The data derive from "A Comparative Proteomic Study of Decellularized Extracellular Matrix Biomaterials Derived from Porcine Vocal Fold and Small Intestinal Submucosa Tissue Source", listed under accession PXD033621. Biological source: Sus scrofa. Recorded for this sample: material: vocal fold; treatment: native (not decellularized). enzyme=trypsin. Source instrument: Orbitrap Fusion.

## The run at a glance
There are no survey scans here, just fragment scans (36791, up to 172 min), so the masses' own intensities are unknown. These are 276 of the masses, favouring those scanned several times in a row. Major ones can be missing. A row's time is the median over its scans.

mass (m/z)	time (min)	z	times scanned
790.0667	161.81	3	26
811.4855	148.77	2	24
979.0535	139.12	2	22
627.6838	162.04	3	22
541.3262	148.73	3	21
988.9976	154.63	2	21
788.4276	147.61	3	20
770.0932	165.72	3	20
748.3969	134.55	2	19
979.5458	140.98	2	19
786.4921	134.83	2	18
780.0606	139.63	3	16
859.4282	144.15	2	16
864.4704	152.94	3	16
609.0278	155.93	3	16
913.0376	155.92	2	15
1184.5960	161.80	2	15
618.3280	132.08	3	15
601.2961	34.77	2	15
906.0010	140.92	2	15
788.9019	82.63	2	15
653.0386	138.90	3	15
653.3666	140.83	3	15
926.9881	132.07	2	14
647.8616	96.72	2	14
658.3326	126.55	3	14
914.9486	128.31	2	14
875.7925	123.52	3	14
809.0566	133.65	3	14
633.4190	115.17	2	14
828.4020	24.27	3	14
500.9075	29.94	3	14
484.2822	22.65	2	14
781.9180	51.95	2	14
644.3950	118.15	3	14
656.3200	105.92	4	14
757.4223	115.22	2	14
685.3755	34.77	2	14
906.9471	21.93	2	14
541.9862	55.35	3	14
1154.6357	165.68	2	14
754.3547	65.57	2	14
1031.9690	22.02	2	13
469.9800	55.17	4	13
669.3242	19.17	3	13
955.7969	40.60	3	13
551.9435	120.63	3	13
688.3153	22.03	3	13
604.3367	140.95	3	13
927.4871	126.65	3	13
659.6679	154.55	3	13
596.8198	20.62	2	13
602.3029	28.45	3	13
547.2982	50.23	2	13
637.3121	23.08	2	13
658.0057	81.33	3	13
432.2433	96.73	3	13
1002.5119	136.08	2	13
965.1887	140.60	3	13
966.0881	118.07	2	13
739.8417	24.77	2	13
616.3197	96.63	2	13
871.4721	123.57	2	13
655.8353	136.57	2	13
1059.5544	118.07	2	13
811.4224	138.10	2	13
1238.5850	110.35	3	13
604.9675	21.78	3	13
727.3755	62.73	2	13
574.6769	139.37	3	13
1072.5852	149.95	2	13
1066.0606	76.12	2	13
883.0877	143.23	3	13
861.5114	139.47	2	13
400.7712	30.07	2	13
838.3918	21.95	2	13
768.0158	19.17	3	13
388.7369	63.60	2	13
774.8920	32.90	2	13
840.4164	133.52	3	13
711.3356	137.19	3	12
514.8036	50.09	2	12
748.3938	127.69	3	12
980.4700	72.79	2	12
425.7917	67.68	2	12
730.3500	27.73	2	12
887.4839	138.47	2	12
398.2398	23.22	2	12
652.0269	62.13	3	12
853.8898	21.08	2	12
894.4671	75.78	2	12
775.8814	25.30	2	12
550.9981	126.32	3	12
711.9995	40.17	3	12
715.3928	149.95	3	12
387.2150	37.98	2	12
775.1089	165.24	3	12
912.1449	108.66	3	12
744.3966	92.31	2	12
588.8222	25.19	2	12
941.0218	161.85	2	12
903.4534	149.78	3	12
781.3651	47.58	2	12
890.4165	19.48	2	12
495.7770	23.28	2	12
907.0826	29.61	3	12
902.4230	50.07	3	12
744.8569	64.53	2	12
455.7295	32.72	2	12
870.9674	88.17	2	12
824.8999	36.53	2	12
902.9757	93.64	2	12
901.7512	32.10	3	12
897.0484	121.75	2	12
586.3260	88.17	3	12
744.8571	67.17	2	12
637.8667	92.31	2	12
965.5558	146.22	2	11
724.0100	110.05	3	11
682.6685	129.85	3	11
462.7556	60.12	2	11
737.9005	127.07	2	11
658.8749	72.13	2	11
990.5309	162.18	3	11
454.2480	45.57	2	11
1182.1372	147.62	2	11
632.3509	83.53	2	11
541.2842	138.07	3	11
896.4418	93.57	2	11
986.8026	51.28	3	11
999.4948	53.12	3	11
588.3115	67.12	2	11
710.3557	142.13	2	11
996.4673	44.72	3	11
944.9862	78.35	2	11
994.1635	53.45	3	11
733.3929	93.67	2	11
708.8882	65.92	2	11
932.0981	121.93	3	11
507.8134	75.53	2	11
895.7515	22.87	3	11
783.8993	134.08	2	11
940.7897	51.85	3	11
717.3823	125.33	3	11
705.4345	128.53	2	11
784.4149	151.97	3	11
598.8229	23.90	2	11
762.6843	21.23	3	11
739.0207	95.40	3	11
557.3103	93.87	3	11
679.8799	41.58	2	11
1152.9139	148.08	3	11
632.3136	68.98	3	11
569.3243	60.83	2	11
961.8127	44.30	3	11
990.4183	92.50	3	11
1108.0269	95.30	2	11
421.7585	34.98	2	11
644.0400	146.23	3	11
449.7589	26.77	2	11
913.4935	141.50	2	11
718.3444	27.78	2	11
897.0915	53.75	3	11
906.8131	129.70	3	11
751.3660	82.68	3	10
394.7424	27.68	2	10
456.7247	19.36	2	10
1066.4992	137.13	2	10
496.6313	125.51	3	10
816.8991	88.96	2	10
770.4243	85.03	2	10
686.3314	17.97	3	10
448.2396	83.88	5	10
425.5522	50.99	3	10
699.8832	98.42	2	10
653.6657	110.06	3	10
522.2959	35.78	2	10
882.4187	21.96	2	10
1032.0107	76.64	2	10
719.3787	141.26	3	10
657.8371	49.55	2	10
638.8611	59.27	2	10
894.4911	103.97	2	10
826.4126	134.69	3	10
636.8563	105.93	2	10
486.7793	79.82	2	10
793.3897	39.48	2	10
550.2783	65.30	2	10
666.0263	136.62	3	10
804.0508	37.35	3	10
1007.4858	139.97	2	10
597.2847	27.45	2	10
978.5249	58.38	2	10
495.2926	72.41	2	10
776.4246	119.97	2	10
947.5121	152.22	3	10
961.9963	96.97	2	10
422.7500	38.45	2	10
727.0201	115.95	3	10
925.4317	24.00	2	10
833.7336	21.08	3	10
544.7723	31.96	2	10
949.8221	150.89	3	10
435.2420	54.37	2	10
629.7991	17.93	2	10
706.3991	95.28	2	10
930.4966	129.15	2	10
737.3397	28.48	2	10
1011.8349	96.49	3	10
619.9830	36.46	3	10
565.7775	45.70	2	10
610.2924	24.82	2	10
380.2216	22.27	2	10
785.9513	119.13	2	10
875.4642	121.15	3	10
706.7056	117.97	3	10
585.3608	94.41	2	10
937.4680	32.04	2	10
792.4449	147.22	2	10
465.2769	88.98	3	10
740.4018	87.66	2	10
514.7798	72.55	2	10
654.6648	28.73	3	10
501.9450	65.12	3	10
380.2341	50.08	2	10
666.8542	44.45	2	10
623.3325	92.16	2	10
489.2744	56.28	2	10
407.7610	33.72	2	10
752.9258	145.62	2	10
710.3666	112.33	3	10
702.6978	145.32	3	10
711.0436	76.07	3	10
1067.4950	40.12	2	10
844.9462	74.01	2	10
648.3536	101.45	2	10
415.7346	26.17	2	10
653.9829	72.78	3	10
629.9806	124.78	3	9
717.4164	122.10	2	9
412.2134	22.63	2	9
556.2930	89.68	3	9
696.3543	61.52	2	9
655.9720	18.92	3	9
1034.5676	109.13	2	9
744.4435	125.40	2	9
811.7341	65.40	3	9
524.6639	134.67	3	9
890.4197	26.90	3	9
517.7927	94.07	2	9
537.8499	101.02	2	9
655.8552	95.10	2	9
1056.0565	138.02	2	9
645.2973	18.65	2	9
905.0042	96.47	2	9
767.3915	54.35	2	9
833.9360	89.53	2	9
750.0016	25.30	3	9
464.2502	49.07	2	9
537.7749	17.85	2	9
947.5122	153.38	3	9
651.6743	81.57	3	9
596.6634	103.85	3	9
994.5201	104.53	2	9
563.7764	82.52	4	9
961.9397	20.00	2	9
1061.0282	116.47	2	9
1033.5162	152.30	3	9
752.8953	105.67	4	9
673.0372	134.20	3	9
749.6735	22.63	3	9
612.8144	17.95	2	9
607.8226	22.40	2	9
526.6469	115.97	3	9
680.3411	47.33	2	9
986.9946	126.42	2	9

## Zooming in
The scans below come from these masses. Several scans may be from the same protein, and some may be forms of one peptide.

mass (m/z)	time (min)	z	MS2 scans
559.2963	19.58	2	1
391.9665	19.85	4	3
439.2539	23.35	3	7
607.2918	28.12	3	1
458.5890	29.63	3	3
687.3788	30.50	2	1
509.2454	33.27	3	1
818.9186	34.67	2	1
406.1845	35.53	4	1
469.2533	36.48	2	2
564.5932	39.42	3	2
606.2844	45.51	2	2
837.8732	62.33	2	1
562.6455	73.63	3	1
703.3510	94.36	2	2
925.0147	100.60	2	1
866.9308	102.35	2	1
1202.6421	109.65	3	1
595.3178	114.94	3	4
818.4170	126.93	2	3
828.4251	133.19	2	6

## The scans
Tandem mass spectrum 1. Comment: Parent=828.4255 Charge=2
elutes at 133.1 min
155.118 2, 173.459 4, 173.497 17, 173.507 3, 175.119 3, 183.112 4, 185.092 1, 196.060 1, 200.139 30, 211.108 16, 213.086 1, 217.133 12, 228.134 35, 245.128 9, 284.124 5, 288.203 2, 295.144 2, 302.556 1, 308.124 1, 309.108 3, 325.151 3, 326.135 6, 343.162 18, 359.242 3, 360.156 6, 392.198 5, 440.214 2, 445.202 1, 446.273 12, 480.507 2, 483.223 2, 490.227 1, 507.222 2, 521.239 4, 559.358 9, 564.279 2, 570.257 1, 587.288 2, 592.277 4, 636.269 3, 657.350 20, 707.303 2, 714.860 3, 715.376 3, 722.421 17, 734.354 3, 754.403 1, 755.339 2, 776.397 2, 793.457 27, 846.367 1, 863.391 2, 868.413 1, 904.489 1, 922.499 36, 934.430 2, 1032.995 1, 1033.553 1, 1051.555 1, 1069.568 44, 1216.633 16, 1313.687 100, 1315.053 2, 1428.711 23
Marked peaks:
175.119 → y1
288.203 → y2
359.242 → y3
446.273 → y4
559.358 → y5
722.421 → y6
793.457 → y7
922.499 → y8
1069.568 → y9
1216.633 → y10
1313.687 → y11
657.350 → y11²⁺
1428.711 → y12
714.860 → y12²⁺
228.134 → b2
343.162 → b3
440.214 → b4
587.288 → b5
734.354 → b6
863.391 → b7
934.430 → b8
904.489 → y8-H2O
1051.555 → y9-H2O
211.108 → b2-NH3
325.151 → b3-H2O
326.135 → b3-NH3
570.257 → b5-NH3
846.367 → b7-NH3
200.139 → a2
185.092 → int DP-CO
213.086 → int DP
217.133 → int PF-CO
245.128 → int PF
295.144 → int FF
360.156 → int DPF
392.198 → int PFF
507.222 → int DPFF
521.239 → int PFFE
592.277 → int PFFEA
755.339 → int PFFEAY
Top hit: NLDPFFEAYISALR
Match confidence: 99%
Runners-up: none
Source protein: Keratin 8 (KRT4, A0A8D1ZQ85) (or a close relative)

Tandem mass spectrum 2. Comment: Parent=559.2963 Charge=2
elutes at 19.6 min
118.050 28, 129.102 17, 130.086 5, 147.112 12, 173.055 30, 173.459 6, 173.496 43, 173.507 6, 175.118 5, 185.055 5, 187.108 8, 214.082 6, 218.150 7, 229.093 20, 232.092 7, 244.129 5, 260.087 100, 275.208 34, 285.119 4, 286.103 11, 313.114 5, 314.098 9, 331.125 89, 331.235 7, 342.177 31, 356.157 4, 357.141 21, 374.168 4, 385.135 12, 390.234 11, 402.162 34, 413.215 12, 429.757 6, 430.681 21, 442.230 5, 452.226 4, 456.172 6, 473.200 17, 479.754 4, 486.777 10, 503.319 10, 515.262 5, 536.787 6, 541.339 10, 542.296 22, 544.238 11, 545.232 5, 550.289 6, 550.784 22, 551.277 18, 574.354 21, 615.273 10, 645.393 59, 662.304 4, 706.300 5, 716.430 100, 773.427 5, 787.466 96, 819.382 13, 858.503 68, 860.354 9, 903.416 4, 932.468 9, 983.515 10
Marked peaks:
147.112 → y1
218.150 → y2
503.319 → y5
574.354 → y6
645.393 → y7
173.055 → b2
473.200 → b5
544.238 → b6
615.273 → b7
129.102 → y1-H2O
130.086 → y1-NH3
456.172 → b5-NH3
244.129 → a3
550.289 → parent-H2O²⁺
550.784 → parent-NH3²⁺
Top hit: DGVSNAAVVSAK
Match confidence: 95%
Runners-up: none
Source protein: Kelch-like protein 25 (KLHL25, A0A8D0U8V7)

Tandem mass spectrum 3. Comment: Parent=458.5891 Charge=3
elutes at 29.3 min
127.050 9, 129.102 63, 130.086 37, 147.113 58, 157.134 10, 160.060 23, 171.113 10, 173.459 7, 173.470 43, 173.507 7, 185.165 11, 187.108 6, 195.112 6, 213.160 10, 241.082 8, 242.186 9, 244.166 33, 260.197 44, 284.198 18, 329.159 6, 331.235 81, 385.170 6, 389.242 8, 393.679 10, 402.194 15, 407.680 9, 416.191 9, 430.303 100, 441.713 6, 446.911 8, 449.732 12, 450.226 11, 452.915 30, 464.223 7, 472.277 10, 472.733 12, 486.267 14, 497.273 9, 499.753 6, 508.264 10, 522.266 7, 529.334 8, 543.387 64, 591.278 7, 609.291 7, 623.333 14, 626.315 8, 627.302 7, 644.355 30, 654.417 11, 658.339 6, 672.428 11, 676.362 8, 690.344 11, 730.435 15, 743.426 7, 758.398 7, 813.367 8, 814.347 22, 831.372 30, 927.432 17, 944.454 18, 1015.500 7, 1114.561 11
Marked peaks:
147.113 → y1
260.197 → y2
331.235 → y3
430.303 → y4
543.387 → y5
672.428 → y6
623.333 → y10²⁺
831.372 → b6
416.191 → b6²⁺
944.454 → b7
472.733 → b7²⁺
522.266 → b8²⁺
1114.561 → b9
129.102 → y1-H2O
130.086 → y1-NH3
242.186 → y2-H2O
654.417 → y6-H2O
813.367 → b6-H2O
814.347 → b6-NH3
407.680 → b6-NH3²⁺
927.432 → b7-NH3
464.223 → b7-NH3²⁺
452.915 → parent-NH3³⁺
171.113 → int VA
185.165 → int LV-CO
213.160 → int LV
284.198 → int LVA
Top hit: KK(cm)EEEELVALK
Match confidence: 45%
Runners-up: K(cm)KEEEELVALK (10%)
The site of the modification is ambiguous.
Source protein: Troponin T, fast skeletal muscle (TNNT3, Q75NG9) (or a close relative), if the peptide is right

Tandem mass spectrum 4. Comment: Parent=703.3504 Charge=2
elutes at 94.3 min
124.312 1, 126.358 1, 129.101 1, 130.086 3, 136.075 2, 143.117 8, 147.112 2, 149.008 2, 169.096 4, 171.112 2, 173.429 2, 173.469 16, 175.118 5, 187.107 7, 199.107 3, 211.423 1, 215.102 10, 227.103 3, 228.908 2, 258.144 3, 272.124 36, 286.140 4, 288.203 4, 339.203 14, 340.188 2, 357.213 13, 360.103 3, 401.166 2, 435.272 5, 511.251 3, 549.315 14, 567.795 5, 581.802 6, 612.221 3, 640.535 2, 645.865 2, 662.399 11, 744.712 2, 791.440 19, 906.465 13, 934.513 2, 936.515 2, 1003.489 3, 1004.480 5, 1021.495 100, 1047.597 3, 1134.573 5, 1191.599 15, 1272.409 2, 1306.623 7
Marked peaks:
175.118 → y1
288.203 → y2
435.272 → y3
549.315 → y4
662.399 → y5
791.440 → y6
906.465 → y7
1021.495 → y8
511.251 → y8²⁺
1134.573 → y9
567.795 → y9²⁺
1191.599 → y10
1306.623 → y11
215.102 → b2
272.124 → b3
1003.489 → y8-H2O
1004.480 → y8-NH3
187.107 → a2
143.117 → int GL-CO
171.112 → int GL
286.140 → int DGL
360.103 → int N(deam)DE
401.166 → int DGLN(deam)
Top hit: VDGLN(deam)DEINFLR
Match confidence: 99%
Runners-up: none
Source protein: Keratin 8 (KRT4, A0A8D1ZQ85) (or a close relative)

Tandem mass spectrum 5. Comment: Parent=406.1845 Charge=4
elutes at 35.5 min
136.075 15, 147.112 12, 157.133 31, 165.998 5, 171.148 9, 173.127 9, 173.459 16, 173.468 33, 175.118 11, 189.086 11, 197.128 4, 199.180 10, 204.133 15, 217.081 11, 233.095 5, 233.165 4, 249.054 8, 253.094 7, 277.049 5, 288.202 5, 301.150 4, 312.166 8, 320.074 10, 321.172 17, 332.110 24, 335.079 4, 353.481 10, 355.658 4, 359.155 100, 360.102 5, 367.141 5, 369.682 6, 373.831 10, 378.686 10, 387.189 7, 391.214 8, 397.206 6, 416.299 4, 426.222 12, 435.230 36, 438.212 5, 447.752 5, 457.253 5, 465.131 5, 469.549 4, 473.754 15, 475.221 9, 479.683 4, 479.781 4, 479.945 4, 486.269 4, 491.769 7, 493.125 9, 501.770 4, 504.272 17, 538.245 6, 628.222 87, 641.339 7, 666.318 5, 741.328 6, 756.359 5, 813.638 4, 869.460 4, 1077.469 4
Marked peaks:
147.112 → y1
204.133 → y2
504.272 → y5
641.339 → y6
321.172 → y6²⁺
756.359 → y7
378.686 → y7²⁺
869.460 → y8
435.230 → y8²⁺
491.769 → y9²⁺
217.081 → b2
332.110 → b3
493.125 → b4
301.150 → y3-H2O
486.269 → y5-H2O
312.166 → y6-H2O²⁺
369.682 → y7-H2O²⁺
426.222 → y8-H2O²⁺
189.086 → a2
465.131 → a4
438.212 → int DHGK
Top hit: SEDC(cm)FILDHGKDGK
Match confidence: 99%
Runners-up: none
Source protein: Gelsolin (GSN, P20305)

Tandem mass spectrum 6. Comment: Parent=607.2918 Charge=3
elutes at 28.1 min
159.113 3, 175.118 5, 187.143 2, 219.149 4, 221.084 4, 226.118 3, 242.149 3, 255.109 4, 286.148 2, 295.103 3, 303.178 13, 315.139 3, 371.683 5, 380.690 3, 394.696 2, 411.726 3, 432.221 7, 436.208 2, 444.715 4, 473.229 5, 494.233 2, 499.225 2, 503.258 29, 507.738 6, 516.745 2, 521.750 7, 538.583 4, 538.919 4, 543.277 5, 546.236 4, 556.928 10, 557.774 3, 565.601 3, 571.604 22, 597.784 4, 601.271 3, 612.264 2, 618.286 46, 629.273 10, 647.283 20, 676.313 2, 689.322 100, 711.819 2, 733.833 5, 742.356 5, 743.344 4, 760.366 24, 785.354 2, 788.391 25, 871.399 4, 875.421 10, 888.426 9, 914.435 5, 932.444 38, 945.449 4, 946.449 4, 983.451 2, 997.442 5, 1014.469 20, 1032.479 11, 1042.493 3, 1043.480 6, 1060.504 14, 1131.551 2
Marked peaks:
175.118 → y1
303.178 → y2
432.221 → y3
503.258 → y4
618.286 → y5
689.322 → y6
788.391 → y7
394.696 → y7²⁺
875.421 → y8
932.444 → y9
1060.504 → y10
546.236 → b4
647.283 → b5
760.366 → b6
380.690 → b6²⁺
888.426 → b7
444.715 → b7²⁺
945.449 → b8
473.229 → b8²⁺
1032.479 → b9
516.745 → b9²⁺
1131.551 → b10
914.435 → y9-H2O
1042.493 → y10-H2O
1043.480 → y10-NH3
521.750 → y10-H2O²⁺
629.273 → b5-H2O
315.139 → b5-H2O²⁺
742.356 → b6-H2O
743.344 → b6-NH3
371.683 → b6-H2O²⁺
871.399 → b7-NH3
436.208 → b7-NH3²⁺
1014.469 → b9-H2O
507.738 → b9-H2O²⁺
242.149 → int LQ
946.449 → b8+i
Top hit: KQC(cm)QTLQGSVADAEQR
Match confidence: 99%
Runners-up: none
Source protein: Keratin 8 (KRT4, A0A8D1ZQ85) (or a close relative)

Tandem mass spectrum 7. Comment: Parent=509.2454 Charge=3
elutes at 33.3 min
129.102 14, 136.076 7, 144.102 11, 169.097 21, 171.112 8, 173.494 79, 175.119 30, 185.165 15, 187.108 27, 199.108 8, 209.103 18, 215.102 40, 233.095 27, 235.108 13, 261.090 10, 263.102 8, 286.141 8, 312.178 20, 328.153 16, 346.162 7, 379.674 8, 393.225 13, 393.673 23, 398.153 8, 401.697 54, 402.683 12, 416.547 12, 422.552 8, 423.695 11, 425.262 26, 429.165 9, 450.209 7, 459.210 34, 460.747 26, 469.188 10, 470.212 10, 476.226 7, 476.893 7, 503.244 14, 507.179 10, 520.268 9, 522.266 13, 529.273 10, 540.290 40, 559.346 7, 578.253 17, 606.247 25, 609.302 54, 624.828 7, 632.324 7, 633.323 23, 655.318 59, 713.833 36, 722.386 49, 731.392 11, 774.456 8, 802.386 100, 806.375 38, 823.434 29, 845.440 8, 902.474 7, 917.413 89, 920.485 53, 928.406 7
Marked peaks:
175.119 → y1
393.225 → y3
522.266 → y4
609.302 → y5
722.386 → y6
823.434 → y7
920.485 → y8
460.747 → y8²⁺
529.273 → y9²⁺
633.323 → y11²⁺
422.552 → y11³⁺
713.833 → y12²⁺
476.226 → y12³⁺
261.090 → b2
398.153 → b3
469.188 → b4
606.247 → b5
402.683 → b7²⁺
902.474 → y8-H2O
520.268 → y9-H2O²⁺
393.673 → b7-H2O²⁺
450.209 → b8-H2O²⁺
233.095 → a2
578.253 → a5
503.244 → parent-H2O³⁺
171.112 → int PT-CO
199.108 → int PT
209.103 → int HA
346.162 → int HAH
507.179 → int C(cm)HAH
Top hit: VC(cm)HAHPTLSEAFR
Match confidence: 99%
Runners-up: none
Source protein: Dihydrolipoyl dehydrogenase, mitochondrial (DLD, P09623)

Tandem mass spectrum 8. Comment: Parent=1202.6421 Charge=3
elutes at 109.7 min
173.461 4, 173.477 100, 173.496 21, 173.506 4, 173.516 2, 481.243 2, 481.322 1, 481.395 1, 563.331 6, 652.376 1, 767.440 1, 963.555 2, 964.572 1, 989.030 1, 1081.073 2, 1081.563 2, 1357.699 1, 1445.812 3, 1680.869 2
Marked peaks:
563.331 → y5
1680.869 → y15
989.030 → y19²⁺
1081.073 → y21²⁺
767.440 → b9
963.555 → b11
652.376 → b15²⁺
1445.812 → b17
Top hit: KPAAGLSAAPVPTAAAAPSPAGAPLLDFGNDFVPPPPR
Match confidence: 60%
Runners-up: none
Source protein: Reticulon (RTN4, A0A8D1UIZ3), if the peptide is right

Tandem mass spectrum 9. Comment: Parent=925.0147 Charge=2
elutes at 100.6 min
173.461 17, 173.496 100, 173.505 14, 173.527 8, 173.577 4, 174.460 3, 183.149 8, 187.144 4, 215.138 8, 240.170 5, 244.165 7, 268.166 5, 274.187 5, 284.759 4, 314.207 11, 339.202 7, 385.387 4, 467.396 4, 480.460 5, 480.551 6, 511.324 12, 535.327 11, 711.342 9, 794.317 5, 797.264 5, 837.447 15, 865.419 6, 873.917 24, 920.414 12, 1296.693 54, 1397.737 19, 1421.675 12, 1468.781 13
Marked peaks:
244.165 → y2
511.324 → y5
1296.693 → y12
1397.737 → y13
1468.781 → y14
268.166 → b3
535.327 → b6-H2O
240.170 → a3
339.202 → int GPIA
Top hit: IGPIATPDFIQNAPGLPK
Match confidence: 90%
Runners-up: none
Source protein: Propionate--CoA ligase (ACSS2, A0A8D1WY44)

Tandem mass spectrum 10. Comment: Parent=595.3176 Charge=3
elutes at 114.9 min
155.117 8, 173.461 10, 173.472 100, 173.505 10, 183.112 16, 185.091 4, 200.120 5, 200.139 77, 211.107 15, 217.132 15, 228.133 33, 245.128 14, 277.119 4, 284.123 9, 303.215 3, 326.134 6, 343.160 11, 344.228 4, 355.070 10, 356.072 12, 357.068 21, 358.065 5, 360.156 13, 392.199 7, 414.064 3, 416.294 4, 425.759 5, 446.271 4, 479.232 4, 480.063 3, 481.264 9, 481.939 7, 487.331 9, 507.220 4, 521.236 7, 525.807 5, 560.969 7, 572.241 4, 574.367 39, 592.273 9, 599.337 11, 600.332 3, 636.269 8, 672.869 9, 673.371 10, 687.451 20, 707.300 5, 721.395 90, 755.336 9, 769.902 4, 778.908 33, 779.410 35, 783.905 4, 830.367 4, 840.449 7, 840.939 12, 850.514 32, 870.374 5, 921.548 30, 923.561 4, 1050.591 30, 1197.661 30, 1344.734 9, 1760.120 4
Compared with scan 1, the neutral mass is about 128.09 Da heavier. The peaks in common include that scan's b2 and b3. Shifted by that mass: scan 1's y1 to 303.215 (y2 here), y2 to 416.294 (y3 here), y3 to 487.331 (y4 here), y4 to 574.367 (y5 here), y5 to 687.451 (y6 here).
Marked peaks:
303.215 → y2
416.294 → y3
487.331 → y4
574.367 → y5
687.451 → y6
344.228 → y6²⁺
850.514 → y7
425.759 → y7²⁺
921.548 → y8
1050.591 → y9
525.807 → y9²⁺
1197.661 → y10
599.337 → y10²⁺
1344.734 → y11
672.869 → y11²⁺
721.395 → y12²⁺
481.264 → y12³⁺
778.908 → y13²⁺
228.133 → b2
343.160 → b3
769.902 → y13-H2O²⁺
211.107 → b2-NH3
326.134 → b3-NH3
200.139 → a2
217.132 → int PF-CO
245.128 → int PF
277.119 → int FE
360.156 → int DPF
392.199 → int PFF
507.220 → int DPFF
521.236 → int PFFE
592.273 → int PFFEA
755.336 → int PFFEAY
673.371 → y11²⁺+i
779.410 → y13²⁺+i
Top hit: NLDPFFEAYISALRK
Match confidence: 99%
Runners-up: none
Source protein: Keratin 8 (KRT4, A0A8D1ZQ85) (or a close relative)

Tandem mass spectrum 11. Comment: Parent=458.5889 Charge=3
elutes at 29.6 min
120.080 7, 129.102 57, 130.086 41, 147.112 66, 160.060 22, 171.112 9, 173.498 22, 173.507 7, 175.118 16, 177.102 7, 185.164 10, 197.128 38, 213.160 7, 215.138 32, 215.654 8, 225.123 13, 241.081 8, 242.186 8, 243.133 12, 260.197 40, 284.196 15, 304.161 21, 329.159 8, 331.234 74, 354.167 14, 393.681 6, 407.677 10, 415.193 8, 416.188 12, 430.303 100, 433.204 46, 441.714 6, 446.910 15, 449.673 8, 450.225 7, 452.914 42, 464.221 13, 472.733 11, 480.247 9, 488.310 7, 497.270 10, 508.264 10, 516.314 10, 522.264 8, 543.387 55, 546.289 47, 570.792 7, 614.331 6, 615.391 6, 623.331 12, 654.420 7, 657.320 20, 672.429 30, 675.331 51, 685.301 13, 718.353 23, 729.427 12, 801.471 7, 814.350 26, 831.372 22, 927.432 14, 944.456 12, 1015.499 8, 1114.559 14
Marked peaks:
147.112 → y1
260.197 → y2
331.234 → y3
430.303 → y4
215.654 → y4²⁺
543.387 → y5
672.429 → y6
801.471 → y7
623.331 → y10²⁺
831.372 → b6
416.188 → b6²⁺
944.456 → b7
472.733 → b7²⁺
522.264 → b8²⁺
1114.559 → b9
614.331 → b10²⁺
129.102 → y1-H2O
130.086 → y1-NH3
242.186 → y2-H2O
654.420 → y6-H2O
685.301 → b5-NH3
814.350 → b6-NH3
407.677 → b6-NH3²⁺
927.432 → b7-NH3
464.221 → b7-NH3²⁺
452.914 → parent-NH3³⁺
171.112 → int VA
185.164 → int LV-CO
213.160 → int LV
215.138 → int EL-CO
225.123 → int EL-H2O
243.133 → int EL
284.196 → int LVA
Top hit: KK(cm)EEEELVALK
Match confidence: 70%
Runners-up: none
Source protein: Troponin T, fast skeletal muscle (TNNT3, Q75NG9) (or a close relative), if the peptide is right

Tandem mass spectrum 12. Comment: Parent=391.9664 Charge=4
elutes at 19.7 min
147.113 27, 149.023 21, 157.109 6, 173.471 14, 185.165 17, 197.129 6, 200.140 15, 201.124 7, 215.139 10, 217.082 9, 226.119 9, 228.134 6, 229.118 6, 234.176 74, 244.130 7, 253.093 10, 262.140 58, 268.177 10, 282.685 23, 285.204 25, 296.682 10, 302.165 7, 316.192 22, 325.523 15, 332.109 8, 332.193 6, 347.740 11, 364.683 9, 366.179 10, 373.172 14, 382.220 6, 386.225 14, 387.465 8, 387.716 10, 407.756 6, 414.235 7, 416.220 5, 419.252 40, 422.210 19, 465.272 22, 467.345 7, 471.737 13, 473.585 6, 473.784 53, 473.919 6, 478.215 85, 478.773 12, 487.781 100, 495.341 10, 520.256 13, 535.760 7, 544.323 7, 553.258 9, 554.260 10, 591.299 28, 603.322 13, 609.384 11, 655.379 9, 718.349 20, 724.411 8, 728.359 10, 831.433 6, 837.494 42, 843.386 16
Marked peaks:
147.113 → y1
262.140 → y2
478.215 → y4
591.299 → y5
728.359 → y6
364.683 → y6²⁺
843.386 → y7
535.760 → y9²⁺
285.204 → b2
495.341 → b4
609.384 → b5
837.494 → b7
419.252 → b7²⁺
487.781 → b8²⁺
325.523 → b8³⁺
544.323 → b9²⁺
473.585 → b12³⁺
244.130 → y2-H2O
373.172 → y3-H2O
268.177 → b2-NH3
296.682 → b5-NH3²⁺
478.773 → b8-H2O²⁺
467.345 → a4
387.465 → parent-H2O⁴⁺
200.140 → int LN-CO
201.124 → int LS
217.082 → int SE
228.134 → int LN
229.118 → int ID
253.093 → int DH
332.109 → int SED
366.179 → int IDH
387.716 → parent-H2O⁴⁺+i
473.919 → b12³⁺+i
Top hit: RKPLNIDHLSEDK
Match confidence: 99%
Runners-up: none
Source protein: Troponin T, fast skeletal muscle (TNNT3, Q75NG9)

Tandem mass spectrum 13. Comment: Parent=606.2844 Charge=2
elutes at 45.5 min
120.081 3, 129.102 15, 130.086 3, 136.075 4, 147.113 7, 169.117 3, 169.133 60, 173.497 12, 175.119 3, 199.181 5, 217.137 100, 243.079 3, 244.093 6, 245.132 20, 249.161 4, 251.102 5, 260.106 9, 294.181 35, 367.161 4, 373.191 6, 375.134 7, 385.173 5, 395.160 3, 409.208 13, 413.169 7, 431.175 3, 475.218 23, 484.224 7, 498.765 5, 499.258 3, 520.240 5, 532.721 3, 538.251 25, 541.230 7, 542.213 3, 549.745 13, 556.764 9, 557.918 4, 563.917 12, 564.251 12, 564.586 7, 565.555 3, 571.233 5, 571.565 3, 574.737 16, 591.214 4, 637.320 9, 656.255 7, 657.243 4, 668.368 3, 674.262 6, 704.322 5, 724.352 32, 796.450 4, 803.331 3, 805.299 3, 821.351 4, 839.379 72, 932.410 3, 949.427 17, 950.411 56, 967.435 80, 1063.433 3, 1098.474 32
Marked peaks:
147.113 → y1
294.181 → y2
409.208 → y3
538.251 → y4
637.320 → y5
724.352 → y6
839.379 → y7
967.435 → y8
484.224 → y8²⁺
1098.474 → y9
549.745 → y9²⁺
245.132 → b2
373.191 → b3
129.102 → y1-H2O
130.086 → y1-NH3
520.240 → y4-H2O
949.427 → y8-H2O
950.411 → y8-NH3
475.218 → y8-H2O²⁺
541.230 → y9-NH3²⁺
217.137 → a2
244.093 → int QD
260.106 → int MQ
375.134 → int MQD
431.175 → int DSVE
120.081 → imm F
Top hit: IMQDSVEDFK
Match confidence: 99%
Runners-up: none
Source protein: Keratin 8 (KRT4, A0A8D1ZQ85) (or a close relative)

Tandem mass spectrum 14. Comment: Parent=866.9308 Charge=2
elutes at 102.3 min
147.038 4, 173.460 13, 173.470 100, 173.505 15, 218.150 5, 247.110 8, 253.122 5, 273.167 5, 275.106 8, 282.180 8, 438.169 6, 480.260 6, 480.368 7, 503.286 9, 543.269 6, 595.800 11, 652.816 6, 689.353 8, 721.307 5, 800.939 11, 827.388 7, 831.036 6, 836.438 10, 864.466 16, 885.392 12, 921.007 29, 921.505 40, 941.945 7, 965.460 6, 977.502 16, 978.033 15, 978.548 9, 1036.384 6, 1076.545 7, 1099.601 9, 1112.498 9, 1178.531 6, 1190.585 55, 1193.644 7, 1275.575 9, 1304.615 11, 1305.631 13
Marked peaks:
218.150 → y2
503.286 → y5
689.353 → y6
836.438 → y7
965.460 → y8
1190.585 → y10
595.800 → y10²⁺
1304.615 → y11
652.816 → y11²⁺
543.269 → b5
282.180 → b3-H2O
Top hit: LSVENPQEFWGDIAK
Match confidence: 99%
Runners-up: none
Source protein: Propionate--CoA ligase (ACSS2, A0A8D1WY44)

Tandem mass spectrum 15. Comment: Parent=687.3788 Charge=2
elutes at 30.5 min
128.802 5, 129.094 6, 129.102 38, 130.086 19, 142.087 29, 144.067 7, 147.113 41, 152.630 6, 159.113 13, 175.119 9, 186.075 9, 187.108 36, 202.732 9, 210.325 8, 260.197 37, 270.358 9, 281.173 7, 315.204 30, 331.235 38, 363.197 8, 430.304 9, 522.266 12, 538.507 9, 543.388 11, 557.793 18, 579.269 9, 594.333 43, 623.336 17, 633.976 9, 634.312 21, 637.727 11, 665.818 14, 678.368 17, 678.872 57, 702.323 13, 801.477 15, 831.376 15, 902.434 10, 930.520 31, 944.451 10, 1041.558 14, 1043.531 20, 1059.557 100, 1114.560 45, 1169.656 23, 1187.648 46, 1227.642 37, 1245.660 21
Marked peaks:
147.113 → y1
260.197 → y2
331.235 → y3
430.304 → y4
543.388 → y5
801.477 → y7
930.520 → y8
1059.557 → y9
1187.648 → y10
594.333 → y10²⁺
315.204 → b2
702.323 → b5
831.376 → b6
944.451 → b7
1043.531 → b8
522.266 → b8²⁺
1114.560 → b9
557.793 → b9²⁺
1227.642 → b10
129.102 → y1-H2O
130.086 → y1-NH3
1041.558 → y9-H2O
1169.656 → y10-H2O
159.113 → a1
678.368 → parent-H2O²⁺
678.872 → parent-NH3²⁺
Top hit: K(cm)KEEEELVALK
Match confidence: 65%
Runners-up: KK(cm)EEEELVALK (10%)
The site of the modification is ambiguous.
Source protein: Troponin T, fast skeletal muscle (TNNT3, Q75NG9) (or a close relative), if the peptide is right

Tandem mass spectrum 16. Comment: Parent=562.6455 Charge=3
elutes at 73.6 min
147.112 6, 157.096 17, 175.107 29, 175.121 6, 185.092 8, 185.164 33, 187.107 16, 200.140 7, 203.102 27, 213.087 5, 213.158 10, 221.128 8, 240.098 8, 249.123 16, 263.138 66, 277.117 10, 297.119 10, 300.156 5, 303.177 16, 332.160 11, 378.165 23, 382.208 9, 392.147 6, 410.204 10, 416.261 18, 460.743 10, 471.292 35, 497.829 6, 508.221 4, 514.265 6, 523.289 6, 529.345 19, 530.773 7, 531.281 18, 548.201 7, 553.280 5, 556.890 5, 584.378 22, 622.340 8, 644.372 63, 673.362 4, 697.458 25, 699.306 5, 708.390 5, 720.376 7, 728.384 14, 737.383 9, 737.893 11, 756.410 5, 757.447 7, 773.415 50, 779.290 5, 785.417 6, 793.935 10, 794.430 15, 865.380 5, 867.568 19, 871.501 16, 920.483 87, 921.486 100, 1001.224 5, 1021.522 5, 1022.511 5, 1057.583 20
Marked peaks:
147.112 → y1
531.281 → y4
644.372 → y5
757.447 → y6
871.501 → y7
1057.583 → y8
622.340 → y9²⁺
737.383 → y11²⁺
793.935 → y12²⁺
213.158 → b2
514.265 → y4-NH3
728.384 → y11-H2O²⁺
785.417 → y12-NH3²⁺
185.164 → a2
794.430 → y12²⁺+i
Top hit: VLETK(cm)WNLLQQQK
Match confidence: 75%
Runners-up: none
Source protein: Keratin 8 (KRT4, A0A8D1ZQ85) (or a close relative), if the peptide is right

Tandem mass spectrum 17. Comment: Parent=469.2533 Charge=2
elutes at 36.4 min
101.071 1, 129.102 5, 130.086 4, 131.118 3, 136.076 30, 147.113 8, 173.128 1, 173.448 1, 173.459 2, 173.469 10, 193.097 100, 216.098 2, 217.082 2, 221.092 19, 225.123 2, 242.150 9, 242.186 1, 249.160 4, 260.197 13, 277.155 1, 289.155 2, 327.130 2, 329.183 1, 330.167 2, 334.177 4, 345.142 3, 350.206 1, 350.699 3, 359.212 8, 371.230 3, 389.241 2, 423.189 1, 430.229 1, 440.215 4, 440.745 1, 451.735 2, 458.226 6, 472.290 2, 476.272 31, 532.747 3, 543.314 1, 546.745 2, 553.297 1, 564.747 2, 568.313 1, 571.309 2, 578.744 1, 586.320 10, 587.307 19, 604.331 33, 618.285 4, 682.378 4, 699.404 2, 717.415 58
Marked peaks:
147.113 → y1
260.197 → y2
389.241 → y3
476.272 → y4
604.331 → y5
717.415 → y6
359.212 → y6²⁺
440.745 → y7²⁺
221.092 → b2
334.177 → b3
129.102 → y1-H2O
130.086 → y1-NH3
242.186 → y2-H2O
371.230 → y3-H2O
586.320 → y5-H2O
587.307 → y5-NH3
699.404 → y6-H2O
350.206 → y6-H2O²⁺
350.699 → y6-NH3²⁺
193.097 → a2
216.098 → int QS
217.082 → int SE
242.150 → int LQ
249.160 → int YL-CO
277.155 → int YL
327.130 → int QSE-H2O
329.183 → int LQS
330.167 → int SEL
345.142 → int QSE
458.226 → int LQSE
101.071 → imm Q
136.076 → imm Y
Top hit: GYLQSELK
Match confidence: 99%
Runners-up: none
Source protein: Keratin 8 (KRT4, A0A8D1ZQ85) (or a close relative)

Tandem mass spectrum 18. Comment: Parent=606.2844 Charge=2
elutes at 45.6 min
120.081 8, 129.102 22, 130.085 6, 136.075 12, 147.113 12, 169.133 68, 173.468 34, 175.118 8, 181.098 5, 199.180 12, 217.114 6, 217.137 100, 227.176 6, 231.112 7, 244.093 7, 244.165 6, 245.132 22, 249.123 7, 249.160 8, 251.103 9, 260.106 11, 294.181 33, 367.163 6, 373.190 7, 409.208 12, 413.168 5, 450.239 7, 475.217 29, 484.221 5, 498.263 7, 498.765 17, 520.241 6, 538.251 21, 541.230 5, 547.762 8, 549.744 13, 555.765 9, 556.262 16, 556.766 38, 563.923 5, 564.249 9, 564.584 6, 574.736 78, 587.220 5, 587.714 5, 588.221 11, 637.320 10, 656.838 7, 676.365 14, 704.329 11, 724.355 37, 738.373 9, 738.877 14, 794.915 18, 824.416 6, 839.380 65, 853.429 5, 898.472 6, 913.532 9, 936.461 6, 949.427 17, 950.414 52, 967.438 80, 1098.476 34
The same precursor as scan 13 and at about the same time. Shared peaks include that scan's y4, y5, y6, y7, y8, y8²⁺, y9 and y9²⁺.
Marked peaks:
147.113 → y1
294.181 → y2
409.208 → y3
538.251 → y4
637.320 → y5
724.355 → y6
839.380 → y7
967.438 → y8
484.221 → y8²⁺
1098.476 → y9
549.744 → y9²⁺
245.132 → b2
373.190 → b3
129.102 → y1-H2O
130.085 → y1-NH3
520.241 → y4-H2O
949.427 → y8-H2O
950.414 → y8-NH3
475.217 → y8-H2O²⁺
541.230 → y9-NH3²⁺
217.137 → a2
244.093 → int QD
260.106 → int MQ
120.081 → imm F
Top hit: IMQDSVEDFK
Match confidence: 99%
Runners-up: none
Source protein: Keratin 8 (KRT4, A0A8D1ZQ85) (or a close relative)

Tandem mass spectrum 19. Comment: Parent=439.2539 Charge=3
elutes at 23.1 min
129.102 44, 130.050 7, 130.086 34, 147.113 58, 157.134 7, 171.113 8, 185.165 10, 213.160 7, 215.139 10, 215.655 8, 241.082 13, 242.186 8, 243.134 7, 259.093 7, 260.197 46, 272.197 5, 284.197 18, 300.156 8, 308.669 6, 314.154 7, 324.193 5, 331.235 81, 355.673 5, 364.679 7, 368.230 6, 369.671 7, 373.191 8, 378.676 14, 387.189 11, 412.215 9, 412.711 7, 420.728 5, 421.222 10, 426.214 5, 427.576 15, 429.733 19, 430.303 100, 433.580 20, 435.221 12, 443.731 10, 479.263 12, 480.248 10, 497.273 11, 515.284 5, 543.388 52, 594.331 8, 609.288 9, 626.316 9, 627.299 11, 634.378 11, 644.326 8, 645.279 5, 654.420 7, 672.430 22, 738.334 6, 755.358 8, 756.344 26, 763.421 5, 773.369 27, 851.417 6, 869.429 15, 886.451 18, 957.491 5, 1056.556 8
Marked peaks:
147.113 → y1
260.197 → y2
331.235 → y3
430.303 → y4
215.655 → y4²⁺
543.388 → y5
272.197 → y5²⁺
672.430 → y6
594.331 → y10²⁺
129.102 → b2²⁺
515.284 → b4
644.326 → b5
773.369 → b6
387.189 → b6²⁺
886.451 → b7
443.731 → b7²⁺
1056.556 → b9
130.086 → y1-NH3
242.186 → y2-H2O
654.420 → y6-H2O
368.230 → b3-H2O
497.273 → b4-H2O
626.316 → b5-H2O
627.299 → b5-NH3
314.154 → b5-NH3²⁺
755.358 → b6-H2O
756.344 → b6-NH3
378.676 → b6-NH3²⁺
869.429 → b7-NH3
435.221 → b7-NH3²⁺
433.580 → parent-NH3³⁺
171.113 → int VA
185.165 → int LV-CO
213.160 → int LV
215.139 → int EL-CO
241.082 → int EE-H2O
243.134 → int EL
259.093 → int EE
284.197 → int LVA
Top hit: KKEEEELVALK
Match confidence: 99%
Runners-up: none
Source protein: Troponin T, fast skeletal muscle (TNNT3, Q75NG9) (or a close relative)

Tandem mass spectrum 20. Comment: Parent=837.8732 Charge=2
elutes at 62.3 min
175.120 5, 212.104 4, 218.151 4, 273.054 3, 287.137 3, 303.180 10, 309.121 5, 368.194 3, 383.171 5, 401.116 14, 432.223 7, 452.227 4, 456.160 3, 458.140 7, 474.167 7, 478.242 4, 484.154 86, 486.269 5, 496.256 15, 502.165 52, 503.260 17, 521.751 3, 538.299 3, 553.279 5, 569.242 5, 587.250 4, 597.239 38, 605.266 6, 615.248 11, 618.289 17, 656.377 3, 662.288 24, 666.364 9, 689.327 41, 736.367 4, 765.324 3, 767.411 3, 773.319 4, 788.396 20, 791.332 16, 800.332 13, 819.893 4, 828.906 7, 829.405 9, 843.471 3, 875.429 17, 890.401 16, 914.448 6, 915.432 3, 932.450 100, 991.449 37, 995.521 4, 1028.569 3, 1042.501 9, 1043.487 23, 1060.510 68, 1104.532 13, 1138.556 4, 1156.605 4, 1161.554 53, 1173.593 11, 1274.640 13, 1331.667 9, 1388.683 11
Compared with scan 6, the neutral mass is about 145.12 Da lighter. The peaks in common include scan 6's y3, y4, y5, y6, y7, y8, y9 and y10. Moved by the same mass: scan 6's b4 to 401.116 (b3 here), b5 to 502.165 (b4 here), b6 to 615.248 (b5 here), b8 to 800.332 (b7 here).
Marked peaks:
175.120 → y1
303.180 → y2
432.223 → y3
503.260 → y4
618.289 → y5
689.327 → y6
788.396 → y7
875.429 → y8
932.450 → y9
1060.510 → y10
1173.593 → y11
1274.640 → y12
273.054 → b2
401.116 → b3
502.165 → b4
615.248 → b5
800.332 → b7
914.448 → y9-H2O
1042.501 → y10-H2O
1043.487 → y10-NH3
521.751 → y10-H2O²⁺
484.154 → b4-H2O
597.239 → b5-H2O
474.167 → a4
587.250 → a5
Top hit: (pyro)-QC(cm)QTLQGSVADAEQR
Match confidence: 99%
Runners-up: none
Source protein: Keratin 8 (KRT4, A0A8D1ZQ85) (or a close relative)
Looks chimeric with: GAGTGGLGLTVEGPC(cm)EAK, 2+, precursor 837.90. Ions: y2 218.151, b4 287.137, y5 605.266, y6 662.288, y7 791.332, y8 890.401, y9 991.449, y10 1104.532, y11 1161.554, y13 1331.667, y14 1388.683

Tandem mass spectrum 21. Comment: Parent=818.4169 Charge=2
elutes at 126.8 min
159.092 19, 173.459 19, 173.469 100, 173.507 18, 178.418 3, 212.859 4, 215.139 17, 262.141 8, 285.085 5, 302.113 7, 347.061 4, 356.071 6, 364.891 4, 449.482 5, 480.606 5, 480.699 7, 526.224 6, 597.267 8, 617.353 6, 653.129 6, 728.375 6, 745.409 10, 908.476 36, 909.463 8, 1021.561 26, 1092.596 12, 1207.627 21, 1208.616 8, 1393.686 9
Marked peaks:
262.141 → y2
617.353 → y5
745.409 → y6
908.476 → y7
1021.561 → y8
1092.596 → y9
1207.627 → y10
597.267 → b5-H2O
215.139 → a2
302.113 → int WD
159.092 → imm W
Top hit: ELWDALYQLEIDK
Match confidence: 99%
Runners-up: none
Source protein: Troponin T, fast skeletal muscle (TNNT3, Q75NG9)

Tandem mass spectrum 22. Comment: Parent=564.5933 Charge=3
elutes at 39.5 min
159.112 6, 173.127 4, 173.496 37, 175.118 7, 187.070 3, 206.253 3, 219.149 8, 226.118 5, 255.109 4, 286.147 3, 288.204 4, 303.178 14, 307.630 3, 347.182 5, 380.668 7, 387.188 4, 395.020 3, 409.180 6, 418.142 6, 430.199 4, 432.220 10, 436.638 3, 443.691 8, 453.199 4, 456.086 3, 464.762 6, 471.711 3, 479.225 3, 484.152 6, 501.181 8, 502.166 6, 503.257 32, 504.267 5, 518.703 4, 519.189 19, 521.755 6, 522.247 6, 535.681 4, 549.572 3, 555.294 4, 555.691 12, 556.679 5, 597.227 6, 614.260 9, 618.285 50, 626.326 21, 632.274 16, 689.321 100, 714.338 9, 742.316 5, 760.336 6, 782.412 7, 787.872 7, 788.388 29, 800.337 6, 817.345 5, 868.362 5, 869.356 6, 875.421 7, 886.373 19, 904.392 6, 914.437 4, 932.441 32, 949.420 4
Relative to scan 20, the neutral mass is about 17.03 Da heavier. The peaks in common include scan 20's y2, y3, y4, y5, y6, y7, y8 and y9. Moved by the same mass: scan 20's b3 to 418.142, b4 to 519.189, b5 to 632.274, b7 to 817.345.
Marked peaks:
175.118 → y1
303.178 → y2
432.220 → y3
503.257 → y4
618.285 → y5
689.321 → y6
788.388 → y7
875.421 → y8
932.441 → y9
418.142 → b3
519.189 → b4
632.274 → b5
760.336 → b6
817.345 → b7
904.392 → b8
286.147 → y2-NH3
914.437 → y9-H2O
521.755 → y10-H2O²⁺
522.247 → y10-NH3²⁺
501.181 → b4-H2O
502.166 → b4-NH3
614.260 → b5-H2O
742.316 → b6-H2O
800.337 → b7-NH3
886.373 → b8-H2O
187.070 → int AD
Top hit: QC(cm)QTLQGSVADAEQR
Match confidence: 99%
Runners-up: none
Source protein: Keratin 8 (KRT4, A0A8D1ZQ85) (or a close relative)

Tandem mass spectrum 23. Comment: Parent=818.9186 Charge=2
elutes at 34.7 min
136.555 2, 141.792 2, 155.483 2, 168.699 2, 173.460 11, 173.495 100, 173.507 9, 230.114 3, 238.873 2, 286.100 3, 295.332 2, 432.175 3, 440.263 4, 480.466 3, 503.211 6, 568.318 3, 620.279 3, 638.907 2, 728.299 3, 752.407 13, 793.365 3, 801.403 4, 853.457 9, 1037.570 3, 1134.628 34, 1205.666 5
Marked peaks:
440.263 → y4
752.407 → y7
853.457 → y8
1037.570 → y10
1134.628 → y11
1205.666 → y12
432.175 → b4
503.211 → b5
286.100 → b3-H2O
Top hit: DSTQAPAITPQSPPAR
Match confidence: 90%
Runners-up: none
Source protein: Carnitine O-palmitoyltransferase 2, mitochondrial (A0A8D1I9E8)

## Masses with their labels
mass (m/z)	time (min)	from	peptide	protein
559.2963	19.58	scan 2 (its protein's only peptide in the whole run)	DGVSNAAVVSAK	KLHL25 (rests on one peptide)
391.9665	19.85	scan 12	RKPLNIDHLSEDK	TNNT3
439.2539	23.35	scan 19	KKEEEELVALK	TNNT3 (or a close relative)
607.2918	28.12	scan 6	KQC(cm)QTLQGSVADAEQR	KRT4 (or a close relative)
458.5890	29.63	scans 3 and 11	KK(cm)EEEELVALK (uncertain)	TNNT3 (or a close relative), if the peptide is right
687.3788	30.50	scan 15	K(cm)KEEEELVALK (uncertain)	TNNT3 (or a close relative), if the peptide is right
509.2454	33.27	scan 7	VC(cm)HAHPTLSEAFR	DLD
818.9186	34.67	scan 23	DSTQAPAITPQSPPAR	Carnitine O-palmitoyltransferase 2, mitochondrial (A0A8D1I9E8)
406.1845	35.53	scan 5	SEDC(cm)FILDHGKDGK	GSN
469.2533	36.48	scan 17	GYLQSELK	KRT4 (or a close relative)
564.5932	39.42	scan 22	QC(cm)QTLQGSVADAEQR	KRT4 (or a close relative)
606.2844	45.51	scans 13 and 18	IMQDSVEDFK	KRT4 (or a close relative)
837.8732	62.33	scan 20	(pyro)-QC(cm)QTLQGSVADAEQR	KRT4 (or a close relative)
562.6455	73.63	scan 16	VLETK(cm)WNLLQQQK (uncertain)	KRT4 (or a close relative), if the peptide is right
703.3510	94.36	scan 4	VDGLN(deam)DEINFLR	KRT4 (or a close relative)
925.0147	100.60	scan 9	IGPIATPDFIQNAPGLPK	ACSS2
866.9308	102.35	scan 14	LSVENPQEFWGDIAK	ACSS2
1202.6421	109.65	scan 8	KPAAGLSAAPVPTAAAAPSPAGAPLLDFGNDFVPPPPR (uncertain)	RTN4, if the peptide is right
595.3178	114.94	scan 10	NLDPFFEAYISALRK	KRT4 (or a close relative)
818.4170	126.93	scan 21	ELWDALYQLEIDK	TNNT3
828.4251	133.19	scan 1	NLDPFFEAYISALR	KRT4 (or a close relative)

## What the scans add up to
- Scans 1, 4, 6, 10, 13, 17, 18, 20 and 22: 7 peptides of Keratin 8 (KRT4, A0A8D1ZQ85). These scans cover residues 192-206, 216-233, 271-282 and 383-398 of its 535 residues. Scan 16 may belong here too.
- Scans 9 and 14: 2 peptides of Propionate--CoA ligase (ACSS2, A0A8D1WY44). These scans cover residues 53-67 and 652-669 of its 714 residues.
- Scans 12, 19 and 21: 3 peptides of Troponin T, fast skeletal muscle (TNNT3, Q75NG9). These scans cover residues 96-106, 196-208 and 215-227 of its 271 residues. 1 of the peptides could also come from a close relative. Scans 3, 11 and 15 may belong here too.